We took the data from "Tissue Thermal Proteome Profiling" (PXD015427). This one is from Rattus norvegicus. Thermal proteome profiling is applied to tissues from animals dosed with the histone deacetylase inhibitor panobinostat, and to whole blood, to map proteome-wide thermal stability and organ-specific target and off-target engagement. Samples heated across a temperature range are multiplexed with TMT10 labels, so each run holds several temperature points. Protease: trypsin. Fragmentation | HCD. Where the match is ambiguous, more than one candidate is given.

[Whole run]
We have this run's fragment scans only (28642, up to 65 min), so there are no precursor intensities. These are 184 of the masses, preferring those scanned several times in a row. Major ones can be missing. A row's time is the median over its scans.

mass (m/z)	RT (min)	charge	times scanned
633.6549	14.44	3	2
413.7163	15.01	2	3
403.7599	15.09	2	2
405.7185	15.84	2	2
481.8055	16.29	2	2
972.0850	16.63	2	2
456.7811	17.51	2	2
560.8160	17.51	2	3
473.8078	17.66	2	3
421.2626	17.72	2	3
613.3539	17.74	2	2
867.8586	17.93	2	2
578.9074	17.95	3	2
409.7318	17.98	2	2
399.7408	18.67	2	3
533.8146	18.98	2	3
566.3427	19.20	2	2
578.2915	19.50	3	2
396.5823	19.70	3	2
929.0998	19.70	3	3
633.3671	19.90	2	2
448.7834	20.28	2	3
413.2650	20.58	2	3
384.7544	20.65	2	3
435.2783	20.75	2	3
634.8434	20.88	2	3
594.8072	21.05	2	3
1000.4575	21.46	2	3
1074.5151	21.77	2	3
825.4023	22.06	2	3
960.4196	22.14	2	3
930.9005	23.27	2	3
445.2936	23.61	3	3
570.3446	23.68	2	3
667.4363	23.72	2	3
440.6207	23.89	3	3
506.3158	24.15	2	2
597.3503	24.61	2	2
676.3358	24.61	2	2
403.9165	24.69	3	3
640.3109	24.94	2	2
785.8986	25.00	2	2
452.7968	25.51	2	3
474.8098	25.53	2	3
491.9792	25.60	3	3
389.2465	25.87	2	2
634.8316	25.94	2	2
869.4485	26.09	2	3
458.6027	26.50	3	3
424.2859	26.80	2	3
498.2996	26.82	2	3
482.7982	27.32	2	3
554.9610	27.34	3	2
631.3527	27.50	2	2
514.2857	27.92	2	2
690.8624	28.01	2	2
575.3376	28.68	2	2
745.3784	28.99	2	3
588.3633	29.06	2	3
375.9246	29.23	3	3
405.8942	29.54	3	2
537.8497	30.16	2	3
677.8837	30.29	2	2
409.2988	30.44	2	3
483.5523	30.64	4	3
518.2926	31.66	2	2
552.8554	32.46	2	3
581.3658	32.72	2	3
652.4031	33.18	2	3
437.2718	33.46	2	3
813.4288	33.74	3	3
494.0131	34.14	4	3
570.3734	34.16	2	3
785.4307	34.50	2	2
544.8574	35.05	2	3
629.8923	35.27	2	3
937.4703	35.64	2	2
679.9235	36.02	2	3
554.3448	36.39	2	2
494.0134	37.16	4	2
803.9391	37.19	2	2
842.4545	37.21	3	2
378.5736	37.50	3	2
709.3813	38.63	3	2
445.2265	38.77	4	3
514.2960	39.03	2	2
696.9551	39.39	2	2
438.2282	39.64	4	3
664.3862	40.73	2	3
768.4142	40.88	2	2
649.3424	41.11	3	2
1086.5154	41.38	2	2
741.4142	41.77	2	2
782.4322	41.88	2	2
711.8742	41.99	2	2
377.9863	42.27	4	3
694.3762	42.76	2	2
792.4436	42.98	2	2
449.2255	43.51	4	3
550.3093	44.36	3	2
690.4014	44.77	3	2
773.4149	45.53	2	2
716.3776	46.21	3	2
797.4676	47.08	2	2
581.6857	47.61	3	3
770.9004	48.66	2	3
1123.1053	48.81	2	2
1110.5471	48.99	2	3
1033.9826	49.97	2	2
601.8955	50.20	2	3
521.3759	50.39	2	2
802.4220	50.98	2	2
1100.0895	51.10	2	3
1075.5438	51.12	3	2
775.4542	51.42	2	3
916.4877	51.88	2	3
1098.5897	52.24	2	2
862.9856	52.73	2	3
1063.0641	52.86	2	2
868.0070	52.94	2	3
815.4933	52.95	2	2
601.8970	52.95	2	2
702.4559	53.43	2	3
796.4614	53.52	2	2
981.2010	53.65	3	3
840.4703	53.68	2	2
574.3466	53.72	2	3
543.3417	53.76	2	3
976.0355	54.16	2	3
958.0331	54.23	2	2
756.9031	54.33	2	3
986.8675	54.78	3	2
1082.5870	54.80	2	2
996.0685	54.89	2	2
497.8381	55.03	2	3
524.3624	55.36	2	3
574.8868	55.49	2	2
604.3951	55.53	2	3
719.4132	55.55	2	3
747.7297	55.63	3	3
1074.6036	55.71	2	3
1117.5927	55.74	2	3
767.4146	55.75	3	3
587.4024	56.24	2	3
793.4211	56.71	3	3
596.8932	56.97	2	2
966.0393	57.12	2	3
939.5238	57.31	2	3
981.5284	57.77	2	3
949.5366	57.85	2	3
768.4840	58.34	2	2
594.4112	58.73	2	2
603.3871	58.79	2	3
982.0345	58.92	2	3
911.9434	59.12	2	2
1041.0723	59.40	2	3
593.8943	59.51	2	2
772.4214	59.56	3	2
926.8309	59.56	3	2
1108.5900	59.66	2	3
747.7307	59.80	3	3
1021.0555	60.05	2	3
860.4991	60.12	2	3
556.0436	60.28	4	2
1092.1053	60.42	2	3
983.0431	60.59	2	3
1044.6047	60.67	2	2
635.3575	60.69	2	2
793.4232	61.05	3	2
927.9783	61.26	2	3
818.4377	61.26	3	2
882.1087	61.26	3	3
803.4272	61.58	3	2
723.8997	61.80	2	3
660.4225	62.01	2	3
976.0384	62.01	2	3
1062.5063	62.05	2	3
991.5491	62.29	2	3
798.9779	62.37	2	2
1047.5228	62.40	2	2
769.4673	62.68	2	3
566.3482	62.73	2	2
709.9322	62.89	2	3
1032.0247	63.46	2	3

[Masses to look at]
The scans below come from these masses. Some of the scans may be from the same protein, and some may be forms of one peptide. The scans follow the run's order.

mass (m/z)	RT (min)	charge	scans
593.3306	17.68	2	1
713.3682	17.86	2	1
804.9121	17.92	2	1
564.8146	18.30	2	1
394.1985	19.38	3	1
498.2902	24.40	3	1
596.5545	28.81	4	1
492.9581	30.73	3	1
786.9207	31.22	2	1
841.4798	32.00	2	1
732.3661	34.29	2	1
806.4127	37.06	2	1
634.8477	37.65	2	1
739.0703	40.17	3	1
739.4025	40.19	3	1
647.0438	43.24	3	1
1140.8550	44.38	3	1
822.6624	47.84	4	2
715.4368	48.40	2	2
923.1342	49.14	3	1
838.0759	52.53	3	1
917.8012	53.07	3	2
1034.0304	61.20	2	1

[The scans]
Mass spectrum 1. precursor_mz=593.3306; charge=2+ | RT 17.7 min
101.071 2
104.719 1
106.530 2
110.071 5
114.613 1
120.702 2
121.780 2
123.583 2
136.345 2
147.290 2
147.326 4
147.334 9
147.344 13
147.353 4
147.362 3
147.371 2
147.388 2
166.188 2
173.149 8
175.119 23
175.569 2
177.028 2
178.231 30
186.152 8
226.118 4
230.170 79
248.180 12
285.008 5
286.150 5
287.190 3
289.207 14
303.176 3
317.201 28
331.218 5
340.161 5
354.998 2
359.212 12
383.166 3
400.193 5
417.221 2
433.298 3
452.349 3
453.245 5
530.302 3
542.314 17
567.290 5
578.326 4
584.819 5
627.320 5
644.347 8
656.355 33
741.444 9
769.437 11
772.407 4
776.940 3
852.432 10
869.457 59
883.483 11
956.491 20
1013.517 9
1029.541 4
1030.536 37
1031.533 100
Explained peaks:
y1 +R	175.119
y2 +Q	303.176
y3 +N	417.221
y4 +L	530.302
y5 +N	644.347
y6 +Q	772.407
y7 +P	869.457
b1 +(tmt)-S	317.201
b3 +PQ	542.314
b4 +N	656.355
b5 +L	769.437
b6 +N	883.483
y2-NH3	286.150
y3-NH3	400.193
y5-NH3	627.320
y7-NH3	852.432
a1	289.207
a5	741.444
parent-NH3++	584.819
internal-PQN	340.161
internal-PQNL	453.245
internal-PQNLN	567.290
imm. Q	101.071
intact tag	230.170
Sequences that fit:
#1 (tmt)-SPQNLNQR | 0.99
Protein: Zinc finger MYM-type containing 2 (Zmym2, A0ABK0L8Q0)

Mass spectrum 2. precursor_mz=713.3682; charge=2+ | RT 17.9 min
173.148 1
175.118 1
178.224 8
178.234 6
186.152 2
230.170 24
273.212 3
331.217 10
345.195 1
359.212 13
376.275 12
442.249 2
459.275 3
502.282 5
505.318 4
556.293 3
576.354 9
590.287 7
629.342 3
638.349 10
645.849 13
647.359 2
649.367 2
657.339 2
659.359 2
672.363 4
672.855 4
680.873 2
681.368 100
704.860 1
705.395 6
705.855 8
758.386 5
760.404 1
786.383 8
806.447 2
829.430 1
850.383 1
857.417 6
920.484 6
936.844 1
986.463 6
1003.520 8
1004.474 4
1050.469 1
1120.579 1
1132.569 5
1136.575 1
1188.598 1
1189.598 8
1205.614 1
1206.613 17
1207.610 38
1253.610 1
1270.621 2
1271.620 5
Explained peaks:
y1 +K(tmt)	376.275
y2 +E	505.318
y3 +A	576.354
y4 +E	705.395
y5 +T	806.447
y6 +N	920.484
b1 +(tmt)-E	359.212
b5	850.383
b7 +AE	1050.469
y7-CH4SO	1003.520
b2-CH4SO	442.249
b3-CH4SO	556.293
b4-CH4SO	657.339
b5-CH4SO	786.383
b6-CH4SO	857.417
b7-CH4SO	986.463
a1	331.217
parent-CH4SO++	681.368
parent-NH3++	704.860
intact tag	230.170
Sequences that fit:
#1 (tmt)-EM(ox)NTEAEK(tmt) | 0.99
Protein: Lin-9 DREAM MuvB core complex component (Lin9, M0R885)

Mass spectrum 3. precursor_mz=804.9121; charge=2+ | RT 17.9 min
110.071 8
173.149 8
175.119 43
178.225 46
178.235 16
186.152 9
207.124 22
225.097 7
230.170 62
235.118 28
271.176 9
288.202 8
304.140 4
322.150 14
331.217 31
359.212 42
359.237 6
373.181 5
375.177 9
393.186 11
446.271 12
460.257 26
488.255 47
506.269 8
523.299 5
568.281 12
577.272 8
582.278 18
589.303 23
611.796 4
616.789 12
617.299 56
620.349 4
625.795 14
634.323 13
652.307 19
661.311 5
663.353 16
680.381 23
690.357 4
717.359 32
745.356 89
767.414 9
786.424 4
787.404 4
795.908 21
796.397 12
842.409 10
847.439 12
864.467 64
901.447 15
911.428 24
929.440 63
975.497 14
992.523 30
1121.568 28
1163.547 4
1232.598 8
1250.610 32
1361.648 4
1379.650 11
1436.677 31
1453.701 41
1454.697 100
Explained peaks:
y1 +R	175.119
y2 +L	288.202
y3 +A	359.237
y4 +S	446.271
y6 +PH	680.381
y7 +S	767.414
y8 +P	864.467
y9 +Q	992.523
y10 +E	1121.568
y11 +E	1250.610
b1 +(tmt)-E	359.212
b2 +E	488.255
b3 +E	617.299
b4 +Q	745.356
b5 +P	842.409
b6 +S	929.440
b8 +PH	1163.547
b8++	582.278
b9++ +S	625.795
b10++ +A	661.311
y2-NH3	271.176
y6-NH3	663.353
y8-NH3	847.439
y9-NH3	975.497
b6-H2O	911.428
b9-H2O++	616.789
b10-H2O++	652.307
a1	331.217
a2	460.257
a3	589.303
a4	717.359
a6	901.447
parent-H2O++	795.908
parent-NH3++	796.397
internal-PH-CO	207.124
internal-HS	225.097
internal-PH	235.118
internal-SPH-H2O	304.140
internal-SPH	322.150
internal-PHSA	393.186
internal-PHSAL	506.269
internal-PSPHSA	577.272
imm. H	110.071
intact tag	230.170
Sequences that fit:
#1 (tmt)-EEEQPSPHSALR | 0.99
Protein: RPGR interacting protein 1 (Rpgrip1, A0ABK0LJ71)

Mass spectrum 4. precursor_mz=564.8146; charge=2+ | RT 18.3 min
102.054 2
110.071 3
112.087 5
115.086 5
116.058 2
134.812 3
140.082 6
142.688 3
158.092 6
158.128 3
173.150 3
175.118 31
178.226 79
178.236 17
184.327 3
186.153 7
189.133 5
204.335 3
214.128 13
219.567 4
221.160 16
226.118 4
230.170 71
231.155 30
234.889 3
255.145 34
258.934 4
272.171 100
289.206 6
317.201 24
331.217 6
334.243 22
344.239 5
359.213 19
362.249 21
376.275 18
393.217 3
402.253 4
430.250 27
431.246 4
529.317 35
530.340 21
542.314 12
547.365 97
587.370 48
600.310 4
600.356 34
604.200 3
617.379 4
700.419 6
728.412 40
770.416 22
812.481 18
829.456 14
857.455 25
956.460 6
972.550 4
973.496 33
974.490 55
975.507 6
Explained peaks:
y1 +R	175.118
y2 +P	272.171
y5 +AQE	600.310
y7 +AV	770.416
b1 +(tmt)-E	359.213
b2 +A	430.250
b3 +V	529.317
b4 +A	600.356
b5 +Q	728.412
b6 +E	857.455
y1-NH3	158.092
y2-NH3	255.145
a1	331.217
a2	402.253
a5	700.419
a6	829.456
imm. E	102.054
imm. R-NH3	112.087
intact tag	230.170
Sequences that fit:
#1 (tmt)-EAVAQEPR | 0.99
Protein: Islet cell autoantigen 1 (Ica1, Q63054)

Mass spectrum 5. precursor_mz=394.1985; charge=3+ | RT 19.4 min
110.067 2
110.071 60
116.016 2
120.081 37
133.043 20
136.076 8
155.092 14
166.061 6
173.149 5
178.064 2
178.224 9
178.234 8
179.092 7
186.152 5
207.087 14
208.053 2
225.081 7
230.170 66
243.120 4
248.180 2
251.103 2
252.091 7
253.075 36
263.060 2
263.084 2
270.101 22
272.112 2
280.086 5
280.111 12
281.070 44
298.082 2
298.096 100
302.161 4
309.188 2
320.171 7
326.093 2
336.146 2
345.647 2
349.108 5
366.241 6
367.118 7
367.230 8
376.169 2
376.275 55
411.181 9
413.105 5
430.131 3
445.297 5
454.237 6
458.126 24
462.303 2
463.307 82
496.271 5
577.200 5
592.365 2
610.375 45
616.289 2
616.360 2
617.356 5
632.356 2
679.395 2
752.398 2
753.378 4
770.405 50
Explained peaks:
y1 +K(tmt)	376.275
y2 +S	463.307
y3 +F	610.375
y4 +C(cam)	770.405
y5++ +H	454.237
b3 +IC(cam)H	411.181
y2-H2O	445.297
y3-H2O	592.365
y4-H2O	752.398
y4-NH3	753.378
internal-C(cam)H-CO	270.101
internal-C(cam)H	298.096
internal-C(cam)HC(cam)	458.126
imm. H	110.071
imm. F	120.081
imm. C(cam)	133.043
intact tag	230.170
Sequences that fit:
#1 IC(cam)HC(cam)FSK(tmt) | 0.99
Protein: DnaJ homolog subfamily C member 3 (Dnajc3, Q9R0T3)

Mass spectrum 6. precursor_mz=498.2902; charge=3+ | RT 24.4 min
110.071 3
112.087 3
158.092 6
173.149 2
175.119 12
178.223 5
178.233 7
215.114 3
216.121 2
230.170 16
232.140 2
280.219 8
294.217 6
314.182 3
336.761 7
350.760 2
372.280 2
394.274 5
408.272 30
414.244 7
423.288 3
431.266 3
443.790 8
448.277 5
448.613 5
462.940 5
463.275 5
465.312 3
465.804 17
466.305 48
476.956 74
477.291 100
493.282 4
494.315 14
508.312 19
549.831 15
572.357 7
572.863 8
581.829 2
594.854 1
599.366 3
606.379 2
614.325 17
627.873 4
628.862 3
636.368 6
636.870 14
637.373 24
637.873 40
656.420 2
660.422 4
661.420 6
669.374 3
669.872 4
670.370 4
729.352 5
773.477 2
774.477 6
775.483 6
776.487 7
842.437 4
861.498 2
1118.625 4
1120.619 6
Explained peaks:
y1 +R	175.119
y2 +G	232.140
b1++ +(tmt)-K(tmt)	294.217
b2++ +I	350.760
b3++ +D	408.272
b4++ +A	443.790
b5++ +E	508.312
b6++ +M(ox)	581.829
y1-NH3	158.092
y2-NH3	215.114
y3-NH3	314.182
y4-CH4SO	414.244
y6-CH4SO	614.325
y7-CH4SO	729.352
y8-CH4SO	842.437
parent-CH4SO+++	476.956
imm. R-NH3	112.087
intact tag	230.170
parent-CH4SO+++ isotope	477.291
Sequences that fit:
#1 (tmt)-K(tmt)IDAEM(ox)VGR | 0.90
Protein: Uridine 5'-monophosphate synthase (Umps, A0ABK0M2N2)

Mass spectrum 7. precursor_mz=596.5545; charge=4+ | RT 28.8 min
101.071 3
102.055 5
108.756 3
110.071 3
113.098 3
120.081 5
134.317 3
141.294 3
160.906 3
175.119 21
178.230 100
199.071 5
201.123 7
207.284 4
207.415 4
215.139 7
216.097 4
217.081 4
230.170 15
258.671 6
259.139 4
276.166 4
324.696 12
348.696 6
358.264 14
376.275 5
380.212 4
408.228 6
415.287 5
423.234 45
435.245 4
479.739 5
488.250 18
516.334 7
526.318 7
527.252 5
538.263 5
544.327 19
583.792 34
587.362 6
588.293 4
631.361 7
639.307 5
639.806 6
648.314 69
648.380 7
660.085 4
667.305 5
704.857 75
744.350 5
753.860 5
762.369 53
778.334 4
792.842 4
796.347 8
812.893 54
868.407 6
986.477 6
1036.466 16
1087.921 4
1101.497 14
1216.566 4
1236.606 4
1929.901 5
Explained peaks:
y1 +R	175.119
y2 +T	276.166
y3 +F	423.234
y4 +D	538.263
y5 +E	667.305
y6 +E	796.347
y8++ +TR	527.252
y9++ +I	583.792
y10++ +E	648.314
y11++ +I	704.857
y12++ +D	762.369
y13++ +T	812.893
b2 +K(tmt)G	415.287
b3 +E	544.327
b4 +S	631.361
b5++ +Q	380.212
b7++ +TD	488.250
y2-NH3	259.139
y6-H2O	778.334
y8-NH3	1036.466
y10-H2O++	639.307
y10-NH3++	639.806
y12-NH3++	753.860
y14-NH3++	868.407
b3-H2O	526.318
b7-NH3++	479.739
a3	516.334
internal-ES-H2O	199.071
internal-IT	215.139
internal-SQ	216.097
internal-ES	217.081
imm. Q	101.071
imm. E	102.055
imm. F	120.081
intact tag	230.170
Sequences that fit:
#1 K(tmt)GESQTDIEITREEDFTR | 0.98
Protein: T-complex protein 1 subunit gamma (Cct3, Q6P502)

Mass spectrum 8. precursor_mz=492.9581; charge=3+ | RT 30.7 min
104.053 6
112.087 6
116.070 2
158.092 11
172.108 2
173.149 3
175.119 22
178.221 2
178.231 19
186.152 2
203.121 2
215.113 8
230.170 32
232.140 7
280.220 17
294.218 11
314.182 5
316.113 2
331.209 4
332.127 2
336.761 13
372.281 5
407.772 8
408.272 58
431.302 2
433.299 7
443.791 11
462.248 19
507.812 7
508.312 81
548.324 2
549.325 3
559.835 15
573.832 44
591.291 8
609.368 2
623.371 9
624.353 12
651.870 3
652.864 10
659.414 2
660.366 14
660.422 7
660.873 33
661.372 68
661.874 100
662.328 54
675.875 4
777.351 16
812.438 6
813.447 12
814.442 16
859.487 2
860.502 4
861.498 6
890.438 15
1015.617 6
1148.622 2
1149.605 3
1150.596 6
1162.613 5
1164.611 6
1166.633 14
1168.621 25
Against scan 6, this peptide measures about 16.00 Da lighter. Shared peaks include that scan's b1++, b3++, b4++, b5++, y1 and y2. Shifted by that mass, divided by the ion's charge: scan 6's b6++ to 573.832.
Explained peaks:
y1 +R	175.119
y2 +G	232.140
y3 +V	331.209
y4 +M	462.248
y5 +E	591.291
y6 +A	662.328
y7 +D	777.351
y8 +I	890.438
b1++ +(tmt)-K(tmt)	294.218
b3++ +ID	408.272
b4++ +A	443.791
b5 +E	1015.617
b5++	508.312
b6++ +M	573.832
b7++ +V	623.371
y1-NH3	158.092
y2-NH3	215.113
y3-NH3	314.182
internal-DAE	316.113
internal-AEM	332.127
imm. M	104.053
imm. R-NH3	112.087
intact tag	230.170
Sequences that fit:
#1 (tmt)-K(tmt)IDAEMVGR | 0.99
Protein: Uridine 5'-monophosphate synthase (Umps, A0ABK0M2N2)

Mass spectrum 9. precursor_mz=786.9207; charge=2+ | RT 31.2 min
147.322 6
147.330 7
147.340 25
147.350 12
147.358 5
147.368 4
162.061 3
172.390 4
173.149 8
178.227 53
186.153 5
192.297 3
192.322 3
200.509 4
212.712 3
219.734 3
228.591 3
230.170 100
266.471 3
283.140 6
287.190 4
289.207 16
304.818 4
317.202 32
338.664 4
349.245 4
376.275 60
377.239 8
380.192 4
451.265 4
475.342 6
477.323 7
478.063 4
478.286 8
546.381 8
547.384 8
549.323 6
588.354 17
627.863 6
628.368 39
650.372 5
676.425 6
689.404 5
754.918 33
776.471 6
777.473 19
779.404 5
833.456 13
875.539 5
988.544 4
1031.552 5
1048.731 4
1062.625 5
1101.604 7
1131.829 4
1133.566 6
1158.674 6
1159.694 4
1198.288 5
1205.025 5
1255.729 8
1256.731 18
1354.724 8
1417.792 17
Explained peaks:
y1 +K(tmt)	376.275
y3 +PD	588.354
y4 +T	689.404
b1 +(tmt)-F	377.239
b2 +T	478.286
b3 +A	549.323
b4 +T	650.372
y8-CH4SO	1031.552
b9-CH4SO	1133.566
a1	349.245
parent-CH4SO++	754.918
intact tag	230.170
Sequences that fit:
#1 (tmt)-FTATM(ox)STPDK(tmt) | 0.99
Protein: Lin-9 DREAM MuvB core complex component (Lin9, M0R885)

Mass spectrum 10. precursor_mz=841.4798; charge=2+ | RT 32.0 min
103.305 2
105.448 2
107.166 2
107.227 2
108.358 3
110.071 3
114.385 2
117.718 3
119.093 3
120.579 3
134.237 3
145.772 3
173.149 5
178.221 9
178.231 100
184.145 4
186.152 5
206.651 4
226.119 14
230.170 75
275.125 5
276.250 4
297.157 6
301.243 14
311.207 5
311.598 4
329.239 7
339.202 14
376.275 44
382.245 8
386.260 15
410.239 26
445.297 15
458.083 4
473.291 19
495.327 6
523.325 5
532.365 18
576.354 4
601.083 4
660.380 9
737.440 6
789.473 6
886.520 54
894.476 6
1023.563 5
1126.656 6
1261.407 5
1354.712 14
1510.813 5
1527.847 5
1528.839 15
Explained peaks: no assignments
Sequences that fit: not identified

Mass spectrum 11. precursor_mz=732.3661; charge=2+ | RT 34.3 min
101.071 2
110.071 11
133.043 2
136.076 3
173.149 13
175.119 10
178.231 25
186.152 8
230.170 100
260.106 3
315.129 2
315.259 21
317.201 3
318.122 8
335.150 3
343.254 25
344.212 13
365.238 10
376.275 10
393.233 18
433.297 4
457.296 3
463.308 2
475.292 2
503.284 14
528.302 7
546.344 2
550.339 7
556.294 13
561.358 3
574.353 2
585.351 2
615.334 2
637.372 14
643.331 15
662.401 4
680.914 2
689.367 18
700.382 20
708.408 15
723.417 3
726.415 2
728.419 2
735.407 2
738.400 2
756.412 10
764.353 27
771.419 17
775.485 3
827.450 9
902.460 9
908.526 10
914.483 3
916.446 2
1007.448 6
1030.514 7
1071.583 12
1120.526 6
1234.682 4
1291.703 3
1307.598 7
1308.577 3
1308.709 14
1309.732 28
Explained peaks:
y1 +R	175.119
y2 +C(cam)	335.150
y6	764.353
y8 +QD	1007.448
y9 +L	1120.526
b1 +(tmt)-N	344.212
b2 +L	457.296
b3 +Q	585.351
b4 +D	700.382
b5 +A	771.419
b6 +M	902.460
b7 +Q	1030.514
y2-NH3	318.122
internal-QDA	315.129
imm. Q	101.071
imm. C(cam)	133.043
intact tag	230.170
Sequences that fit:
#1 (tmt)-NLQDAMQVC(cam)R | 0.99
Protein: T-complex protein 1 subunit gamma (Cct3, Q6P502)
Further peaks fit a co-eluting peptide: (tmt)-YYSIASSSK(tmt) (2+), giving y1 376.275, y2 463.308, y3 550.339, b2 556.294, y4 637.372, b3 643.331, y5 708.408, b4 756.412, b5 827.450, y7 908.526, b6 914.483, y8 1071.583

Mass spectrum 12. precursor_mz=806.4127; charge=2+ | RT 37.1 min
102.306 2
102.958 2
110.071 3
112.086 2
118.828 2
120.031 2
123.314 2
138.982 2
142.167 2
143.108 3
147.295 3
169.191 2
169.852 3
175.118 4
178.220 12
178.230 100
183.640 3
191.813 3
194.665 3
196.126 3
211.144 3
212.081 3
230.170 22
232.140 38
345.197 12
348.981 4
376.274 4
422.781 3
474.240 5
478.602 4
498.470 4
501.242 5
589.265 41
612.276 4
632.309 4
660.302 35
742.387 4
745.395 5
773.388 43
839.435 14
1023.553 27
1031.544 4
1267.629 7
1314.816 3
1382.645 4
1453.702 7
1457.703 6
Explained peaks:
y1 +R	175.118
y2 +G	232.140
y5 +GPD	501.242
y7 +LQ	742.387
y8 +P	839.435
y10 +AL	1023.553
y12 +ED	1267.629
b1 +(tmt)-D	345.197
b2 +E	474.240
b3 +D	589.265
b4 +A	660.302
b5 +L	773.388
y6-NH3	612.276
a4	632.309
a5	745.395
internal-LP	211.144
imm. R-NH3	112.086
intact tag	230.170
Sequences that fit:
#1 (tmt)-DEDALPLQGPDGR | 0.99
Protein: Receptor expression-enhancing protein (Reep2, A0A0G2K1L5)

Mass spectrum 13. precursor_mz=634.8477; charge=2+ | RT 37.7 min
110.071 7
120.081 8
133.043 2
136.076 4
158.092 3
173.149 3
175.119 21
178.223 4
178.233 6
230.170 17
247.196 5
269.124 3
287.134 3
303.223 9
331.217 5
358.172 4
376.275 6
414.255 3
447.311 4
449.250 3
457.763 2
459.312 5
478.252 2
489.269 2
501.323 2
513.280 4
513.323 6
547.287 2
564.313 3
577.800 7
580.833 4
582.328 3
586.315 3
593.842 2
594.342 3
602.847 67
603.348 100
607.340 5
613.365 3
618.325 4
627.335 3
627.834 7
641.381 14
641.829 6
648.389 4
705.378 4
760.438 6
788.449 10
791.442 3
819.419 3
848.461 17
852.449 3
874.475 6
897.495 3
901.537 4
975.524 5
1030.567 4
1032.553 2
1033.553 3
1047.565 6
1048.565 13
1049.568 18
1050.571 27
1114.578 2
Explained peaks:
y1 +R	175.119
y4 +FLE	564.313
y6 +VQ	791.442
b1 +(tmt)-T	331.217
b2 +M(ox)	478.252
b4 +VQ	705.378
b5 +F	852.449
y1-NH3	158.092
y2-NH3	287.134
y4-NH3	547.287
y7-CH4SO	874.475
b2-CH4SO	414.255
b3-CH4SO	513.323
b4-CH4SO	641.381
b5-CH4SO	788.449
b6-CH4SO	901.537
a1	303.223
parent-CH4SO++	602.847
imm. F	120.081
intact tag	230.170
Sequences that fit:
#1 (tmt)-TM(ox)VQFLER | 0.90
Protein: Oxaloacetate tautomerase Fahd2a, mitochondrial (Fahd2a, B2RYW9)

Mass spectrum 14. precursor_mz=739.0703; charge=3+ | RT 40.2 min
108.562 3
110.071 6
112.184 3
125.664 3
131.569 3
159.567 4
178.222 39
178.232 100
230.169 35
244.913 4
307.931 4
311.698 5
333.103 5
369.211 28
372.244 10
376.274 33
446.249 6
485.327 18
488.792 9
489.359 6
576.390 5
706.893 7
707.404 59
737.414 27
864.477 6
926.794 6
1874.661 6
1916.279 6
Explained peaks:
y1 +K(tmt)	376.274
y2 +L	489.359
y3 +S	576.390
y5 +C(cam)Q	864.477
b2 +(tmt)-AA	372.244
b3 +L	485.327
b4++ +H	311.698
b5 +D	737.414
b5++	369.211
b7++ +PG	446.249
imm. H	110.071
intact tag	230.169
Sequences that fit:
#1 (tmt)-AALHDPGLPSYC(cam)QSLK(tmt) | 0.99
Protein: Bromodomain adjacent to zinc finger domain, 2A (Baz2a, A0ABK0LBX1)

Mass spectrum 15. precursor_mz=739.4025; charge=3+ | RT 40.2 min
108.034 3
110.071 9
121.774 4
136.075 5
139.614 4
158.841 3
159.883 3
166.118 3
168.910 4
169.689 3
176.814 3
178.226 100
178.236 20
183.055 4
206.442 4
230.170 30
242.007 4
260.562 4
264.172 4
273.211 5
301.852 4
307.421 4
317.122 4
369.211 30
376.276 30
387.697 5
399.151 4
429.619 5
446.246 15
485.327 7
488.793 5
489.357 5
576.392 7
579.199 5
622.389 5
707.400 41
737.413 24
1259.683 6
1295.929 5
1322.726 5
Explained peaks:
y1 +K(tmt)	376.276
y2 +L	489.357
y3 +S	576.392
b3 +(tmt)-AAL	485.327
b4 +H	622.389
b5 +D	737.413
b5++	369.211
b7++ +PG	446.246
a1	273.211
imm. H	110.071
imm. Y	136.075
intact tag	230.170
Sequences that fit:
#1 (tmt)-AALHDPGLPSYC(cam)QSLK(tmt) isolated at M+1 | 0.90
Protein: Bromodomain adjacent to zinc finger domain, 2A (Baz2a, A0ABK0LBX1)

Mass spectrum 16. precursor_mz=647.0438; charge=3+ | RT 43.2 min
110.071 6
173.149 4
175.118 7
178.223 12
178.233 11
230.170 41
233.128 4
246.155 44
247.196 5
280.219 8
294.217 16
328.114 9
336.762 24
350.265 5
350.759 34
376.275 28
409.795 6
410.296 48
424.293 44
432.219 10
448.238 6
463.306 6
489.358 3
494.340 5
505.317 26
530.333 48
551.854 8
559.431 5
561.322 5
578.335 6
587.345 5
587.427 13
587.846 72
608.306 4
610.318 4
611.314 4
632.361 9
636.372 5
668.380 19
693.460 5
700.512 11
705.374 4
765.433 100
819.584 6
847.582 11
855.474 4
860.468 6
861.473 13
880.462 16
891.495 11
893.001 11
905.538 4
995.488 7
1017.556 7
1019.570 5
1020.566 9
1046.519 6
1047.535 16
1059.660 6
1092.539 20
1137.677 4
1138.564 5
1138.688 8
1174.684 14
Explained peaks:
y1 +K(tmt)	376.275
y2 +E	505.317
y3 +Y	668.380
y4 +P	765.433
y5 +D	880.462
y6 +D	995.488
y7 +P	1092.539
b1 +(tmt)-K(tmt)	587.427
b1++	294.217
b2 +L	700.512
b2++	350.759
b3 +F	847.582
b3++	424.293
b5 +PD	1059.660
b5++	530.333
b6 +D	1174.684
b6++	587.846
b7++ +P	636.372
y5-NH3++	432.219
a1	559.431
a3	819.584
internal-PDD	328.114
intact tag	230.170
Sequences that fit:
#1 (tmt)-K(tmt)LFPDDPYEK(tmt) | 0.99
Protein: Glutathione S-transferase omega-1 (Gsto1, Q9Z339)

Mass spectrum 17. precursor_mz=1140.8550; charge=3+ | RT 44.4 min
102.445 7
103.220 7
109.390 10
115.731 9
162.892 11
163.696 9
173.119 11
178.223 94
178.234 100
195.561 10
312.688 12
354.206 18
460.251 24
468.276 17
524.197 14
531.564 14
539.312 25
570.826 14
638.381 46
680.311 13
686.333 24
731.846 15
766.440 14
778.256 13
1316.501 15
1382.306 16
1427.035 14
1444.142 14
Explained peaks:
y4	460.251
b2 +(tmt)-TH	468.276
b3 +A	539.312
b4 +V	638.381
b11++	686.333
b5-H2O++	354.206
Sequences that fit:
#1 (tmt)-THAVSVSETDDYAEIIDEEDTYTM(ox)PSTR | 0.60
Protein: Focal adhesion kinase 1 (Ptk2, O35346), if the peptide is right

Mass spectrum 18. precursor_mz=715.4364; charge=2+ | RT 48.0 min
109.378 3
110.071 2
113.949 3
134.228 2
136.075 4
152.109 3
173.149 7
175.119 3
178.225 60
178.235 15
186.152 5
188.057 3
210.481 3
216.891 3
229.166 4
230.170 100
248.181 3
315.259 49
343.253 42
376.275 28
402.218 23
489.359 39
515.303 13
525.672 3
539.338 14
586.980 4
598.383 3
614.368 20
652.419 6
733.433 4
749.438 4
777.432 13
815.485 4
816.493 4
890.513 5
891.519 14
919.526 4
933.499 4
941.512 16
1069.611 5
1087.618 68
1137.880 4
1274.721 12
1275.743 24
Explained peaks:
y1 +K(tmt)	376.275
y2 +L	489.359
y4 +ED	733.433
y6 +SV	919.526
y8 +PA	1087.618
b1 +(tmt)-I	343.253
b7	941.512
y8-H2O	1069.611
a1	315.259
intact tag	230.170
Sequences that fit:
#1 (tmt)-IPASVEDLK(tmt) | 0.90
Protein: Zinc finger MYM-type containing 2 (Zmym2, A0ABK0L8Q0)

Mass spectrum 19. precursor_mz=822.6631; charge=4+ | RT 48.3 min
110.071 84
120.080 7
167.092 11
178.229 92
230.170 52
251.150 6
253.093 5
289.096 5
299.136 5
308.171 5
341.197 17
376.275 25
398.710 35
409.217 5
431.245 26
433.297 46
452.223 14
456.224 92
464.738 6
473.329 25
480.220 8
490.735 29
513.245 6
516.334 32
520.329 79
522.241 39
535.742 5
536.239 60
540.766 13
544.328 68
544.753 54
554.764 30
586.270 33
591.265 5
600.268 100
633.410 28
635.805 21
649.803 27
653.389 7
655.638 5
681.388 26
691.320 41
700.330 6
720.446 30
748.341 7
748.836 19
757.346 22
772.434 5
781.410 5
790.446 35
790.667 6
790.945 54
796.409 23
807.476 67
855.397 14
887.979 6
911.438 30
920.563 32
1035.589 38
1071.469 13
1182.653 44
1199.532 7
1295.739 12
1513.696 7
Explained peaks:
y1 +K(tmt)	376.275
y2 +G	433.297
y3 +S	520.329
y4 +L	633.410
y5 +S	720.446
y6 +S	807.476
y7 +L	920.563
y8 +D	1035.589
y9 +F	1182.653
y10 +L	1295.739
y15++	887.979
b2 +(tmt)-SN	431.245
b3 +I	544.328
b4 +H	681.388
b4++	341.197
b5 +D	796.409
b5++	398.710
b6 +D	911.438
b6++	456.224
b7 +C(cam)	1071.469
b7++	536.239
b8 +Q	1199.532
b8++	600.268
b9++ +V	649.803
b10++ +T	700.330
b11 +N	1513.696
b11++	757.346
y6-NH3	790.446
b8-H2O++	591.265
b10-H2O++	691.320
b11-H2O++	748.341
b11-NH3++	748.836
a3	516.334
a4	653.389
internal-IH	251.150
internal-HD	253.093
internal-C(cam)Q	289.096
internal-NPS	299.136
internal-GHL	308.171
internal-TGHL	409.217
internal-NIHD	480.220
internal-HLFD	513.245
imm. H	110.071
imm. F	120.080
intact tag	230.170
Sequences that fit:
#1 (tmt)-SNIHDDC(cam)QVTNPSTGHLFDLSSLSGK(tmt) | 0.99
Protein: Cation-independent mannose-6-phosphate receptor (Igf2r, G3V824)

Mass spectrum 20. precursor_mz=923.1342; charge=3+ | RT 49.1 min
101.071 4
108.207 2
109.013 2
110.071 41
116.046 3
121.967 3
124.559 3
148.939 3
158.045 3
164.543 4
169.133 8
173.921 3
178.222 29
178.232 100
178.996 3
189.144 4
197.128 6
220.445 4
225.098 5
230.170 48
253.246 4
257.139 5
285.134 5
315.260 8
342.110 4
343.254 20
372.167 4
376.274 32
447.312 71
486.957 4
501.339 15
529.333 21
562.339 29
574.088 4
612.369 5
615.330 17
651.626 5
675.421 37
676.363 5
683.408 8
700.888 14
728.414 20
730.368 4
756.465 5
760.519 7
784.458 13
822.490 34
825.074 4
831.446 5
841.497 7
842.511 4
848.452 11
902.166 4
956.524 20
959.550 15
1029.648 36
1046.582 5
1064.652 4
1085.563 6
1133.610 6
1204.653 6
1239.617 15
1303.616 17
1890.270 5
Explained peaks:
y1 +K(tmt)	376.274
y2 +A	447.312
y3 +D	562.339
y4 +I	675.421
y5 +F	822.490
y6 +H	959.550
y7 +S	1046.582
y8 +S	1133.610
y9 +A	1204.653
y11++ +PV	700.888
b1 +(tmt)-L	343.254
b2 +W	529.333
b3 +M(ox)	676.363
b5 +AT	848.452
b3-CH4SO	612.369
b4-CH4SO	683.408
b5-CH4SO	784.458
b9-CH4SO	1303.616
a1	315.260
a2	501.339
internal-PV-CO	169.133
internal-PV	197.128
internal-SH	225.098
internal-HF-CO	257.139
internal-HF	285.134
internal-SHF	372.167
imm. Q	101.071
imm. H	110.071
intact tag	230.170
Sequences that fit:
#1 (tmt)-LWM(ox)ATM(ox)QEDPVASSHFIDAK(tmt) | 0.99
Protein: Glutathione S-transferase omega-1 (Gsto1, Q9Z339)

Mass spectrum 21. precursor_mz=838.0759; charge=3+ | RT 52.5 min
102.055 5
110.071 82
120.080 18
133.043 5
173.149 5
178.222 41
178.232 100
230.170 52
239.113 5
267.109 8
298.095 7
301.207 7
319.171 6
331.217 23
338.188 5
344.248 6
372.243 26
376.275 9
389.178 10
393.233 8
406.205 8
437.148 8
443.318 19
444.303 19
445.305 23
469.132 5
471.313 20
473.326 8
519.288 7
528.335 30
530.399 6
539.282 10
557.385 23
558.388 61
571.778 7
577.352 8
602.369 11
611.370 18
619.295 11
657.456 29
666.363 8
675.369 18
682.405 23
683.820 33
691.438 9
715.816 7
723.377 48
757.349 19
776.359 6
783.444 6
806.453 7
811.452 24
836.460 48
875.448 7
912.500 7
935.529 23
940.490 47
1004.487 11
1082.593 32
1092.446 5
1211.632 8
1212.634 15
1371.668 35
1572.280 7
Explained peaks:
y3 +GSR	319.171
y4 +S	406.205
y5 +I	519.288
y6 +F	666.363
y7 +G	723.377
y8 +I	836.460
y9 +V	935.529
y10 +F	1082.593
y11 +E	1211.632
y12 +C(cam)	1371.668
b1 +(tmt)-A	301.207
b2 +A	372.243
b3 +V	471.313
b4 +G	528.335
b5 +M(ox)	675.369
b7 +AE	875.448
b8 +E	1004.487
b11++ +HC(cam)E	715.816
y4-NH3	389.178
b5-CH4SO	611.370
b6-CH4SO	682.405
b7-CH4SO	811.452
b8-CH4SO	940.490
a2	344.248
a3	443.318
internal-C(cam)EF	437.148
imm. E	102.055
imm. H	110.071
imm. F	120.080
imm. C(cam)	133.043
intact tag	230.170
Sequences that fit:
#1 (tmt)-AAVGM(ox)AEEHC(cam)EFVIGFISGSR | 0.99
Protein: Uridine 5'-monophosphate synthase (Umps, A0ABK0M2N2)

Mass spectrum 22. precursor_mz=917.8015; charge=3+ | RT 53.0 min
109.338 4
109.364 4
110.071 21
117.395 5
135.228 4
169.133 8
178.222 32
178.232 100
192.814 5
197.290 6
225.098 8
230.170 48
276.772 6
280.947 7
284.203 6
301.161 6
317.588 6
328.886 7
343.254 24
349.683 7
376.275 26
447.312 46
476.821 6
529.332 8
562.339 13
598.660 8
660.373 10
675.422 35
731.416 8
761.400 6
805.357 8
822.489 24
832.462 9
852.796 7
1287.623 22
Compared with scan 20, the neutral mass is about 16.00 Da lighter. The peaks in common include scan 20's b1, b2, y1, y2, y3, y4 and y5. Shifted by that mass: scan 20's b3 to 660.373, b5 to 832.462.
Explained peaks:
y1 +K(tmt)	376.275
y2 +A	447.312
y3 +D	562.339
y4 +I	675.422
y5 +F	822.489
b1 +(tmt)-L	343.254
b2 +W	529.332
b3 +M	660.373
b4 +A	731.416
b5 +T	832.462
b9-CH4SO	1287.623
internal-SH	225.098
imm. H	110.071
intact tag	230.170
Sequences that fit:
#1 (tmt)-LWMATM(ox)QEDPVASSHFIDAK(tmt) | 0.99
Protein: Glutathione S-transferase omega-1 (Gsto1, Q9Z339)

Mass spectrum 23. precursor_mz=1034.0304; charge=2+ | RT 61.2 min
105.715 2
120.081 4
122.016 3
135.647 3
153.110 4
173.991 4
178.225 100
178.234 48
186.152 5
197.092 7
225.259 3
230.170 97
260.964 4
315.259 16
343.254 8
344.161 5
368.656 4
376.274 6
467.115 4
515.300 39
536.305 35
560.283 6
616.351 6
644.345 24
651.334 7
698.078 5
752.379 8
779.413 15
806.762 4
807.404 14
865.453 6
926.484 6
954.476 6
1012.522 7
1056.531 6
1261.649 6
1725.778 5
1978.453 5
Explained peaks:
y1 +K(tmt)	376.274
y2 +C(cam)	536.305
y3 +D	651.334
y4 +T	752.379
y5 +I	865.453
y6 +F	1012.522
b1 +(tmt)-I	343.254
b3 +GD	515.300
b4 +E	644.345
b5 +Y	807.404
b6 +F	954.476
a1	315.259
a4	616.351
a5	779.413
a6	926.484
imm. F	120.081
intact tag	230.170
Sequences that fit:
#1 (tmt)-IGDEYFTFITDC(cam)K(tmt) | 0.99
Protein: T-complex protein 1 subunit gamma (Cct3, Q6P502)

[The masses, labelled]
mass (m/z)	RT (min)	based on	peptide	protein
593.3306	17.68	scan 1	(tmt)-SPQNLNQR	Zmym2
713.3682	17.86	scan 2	(tmt)-EM(ox)NTEAEK(tmt)	Lin9
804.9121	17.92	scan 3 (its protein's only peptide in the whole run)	(tmt)-EEEQPSPHSALR	Rpgrip1 (rests on one peptide)
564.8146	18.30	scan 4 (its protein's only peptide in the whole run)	(tmt)-EAVAQEPR	Ica1 (rests on one peptide)
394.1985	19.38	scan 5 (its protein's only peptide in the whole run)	IC(cam)HC(cam)FSK(tmt)	Dnajc3 (rests on one peptide)
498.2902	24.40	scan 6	(tmt)-K(tmt)IDAEM(ox)VGR	Umps
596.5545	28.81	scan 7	K(tmt)GESQTDIEITREEDFTR	Cct3
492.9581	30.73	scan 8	(tmt)-K(tmt)IDAEMVGR	Umps
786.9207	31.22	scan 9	(tmt)-FTATM(ox)STPDK(tmt)	Lin9
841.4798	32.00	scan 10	not assigned	-
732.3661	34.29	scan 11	(tmt)-NLQDAMQVC(cam)R	Cct3
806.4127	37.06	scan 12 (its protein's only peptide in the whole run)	(tmt)-DEDALPLQGPDGR	Reep2 (rests on one peptide)
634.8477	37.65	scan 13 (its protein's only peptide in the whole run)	(tmt)-TM(ox)VQFLER	Fahd2a (rests on one peptide)
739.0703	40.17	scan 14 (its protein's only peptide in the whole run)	(tmt)-AALHDPGLPSYC(cam)QSLK(tmt)	Baz2a (rests on one peptide)
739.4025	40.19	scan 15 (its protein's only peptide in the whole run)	(tmt)-AALHDPGLPSYC(cam)QSLK(tmt) isolated at M+1	Baz2a (rests on one peptide)
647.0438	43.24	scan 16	(tmt)-K(tmt)LFPDDPYEK(tmt)	Gsto1
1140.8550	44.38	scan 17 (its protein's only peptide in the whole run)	(tmt)-THAVSVSETDDYAEIIDEEDTYTM(ox)PSTR (uncertain)	Ptk2, if the peptide is right (rests on one peptide)
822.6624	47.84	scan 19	(tmt)-SNIHDDC(cam)QVTNPSTGHLFDLSSLSGK(tmt)	Igf2r
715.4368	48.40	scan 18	(tmt)-IPASVEDLK(tmt)	Zmym2
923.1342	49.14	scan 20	(tmt)-LWM(ox)ATM(ox)QEDPVASSHFIDAK(tmt)	Gsto1
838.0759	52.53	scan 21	(tmt)-AAVGM(ox)AEEHC(cam)EFVIGFISGSR	Umps
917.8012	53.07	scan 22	(tmt)-LWMATM(ox)QEDPVASSHFIDAK(tmt)	Gsto1
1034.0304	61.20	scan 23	(tmt)-IGDEYFTFITDC(cam)K(tmt)	Cct3

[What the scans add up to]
- Scans 1 and 18: 2 peptides of Zinc finger MYM-type containing 2 (Zmym2, A0ABK0L8Q0). These scans cover residues 975-983 and 1359-1366 of its 1422 residues.
- Scans 2 and 9: 2 peptides of Lin-9 DREAM MuvB core complex component (Lin9, M0R885). These scans cover residues 106-115 and 381-388 of its 558 residues.
- Scans 6, 8 and 21: 2 peptides of Uridine 5'-monophosphate synthase (Umps, A0ABK0M2N2). These scans cover residues 188-196 and 385-405 of its 494 residues.
- Scans 7, 11 and 23: 3 peptides of T-complex protein 1 subunit gamma (Cct3, Q6P502). These scans cover residues 249-266, 355-367 and 390-399 of its 545 residues.
- Scans 16, 20 and 22: 2 peptides of Glutathione S-transferase omega-1 (Gsto1, Q9Z339). These scans cover residues 101-110 and 201-220 of its 241 residues.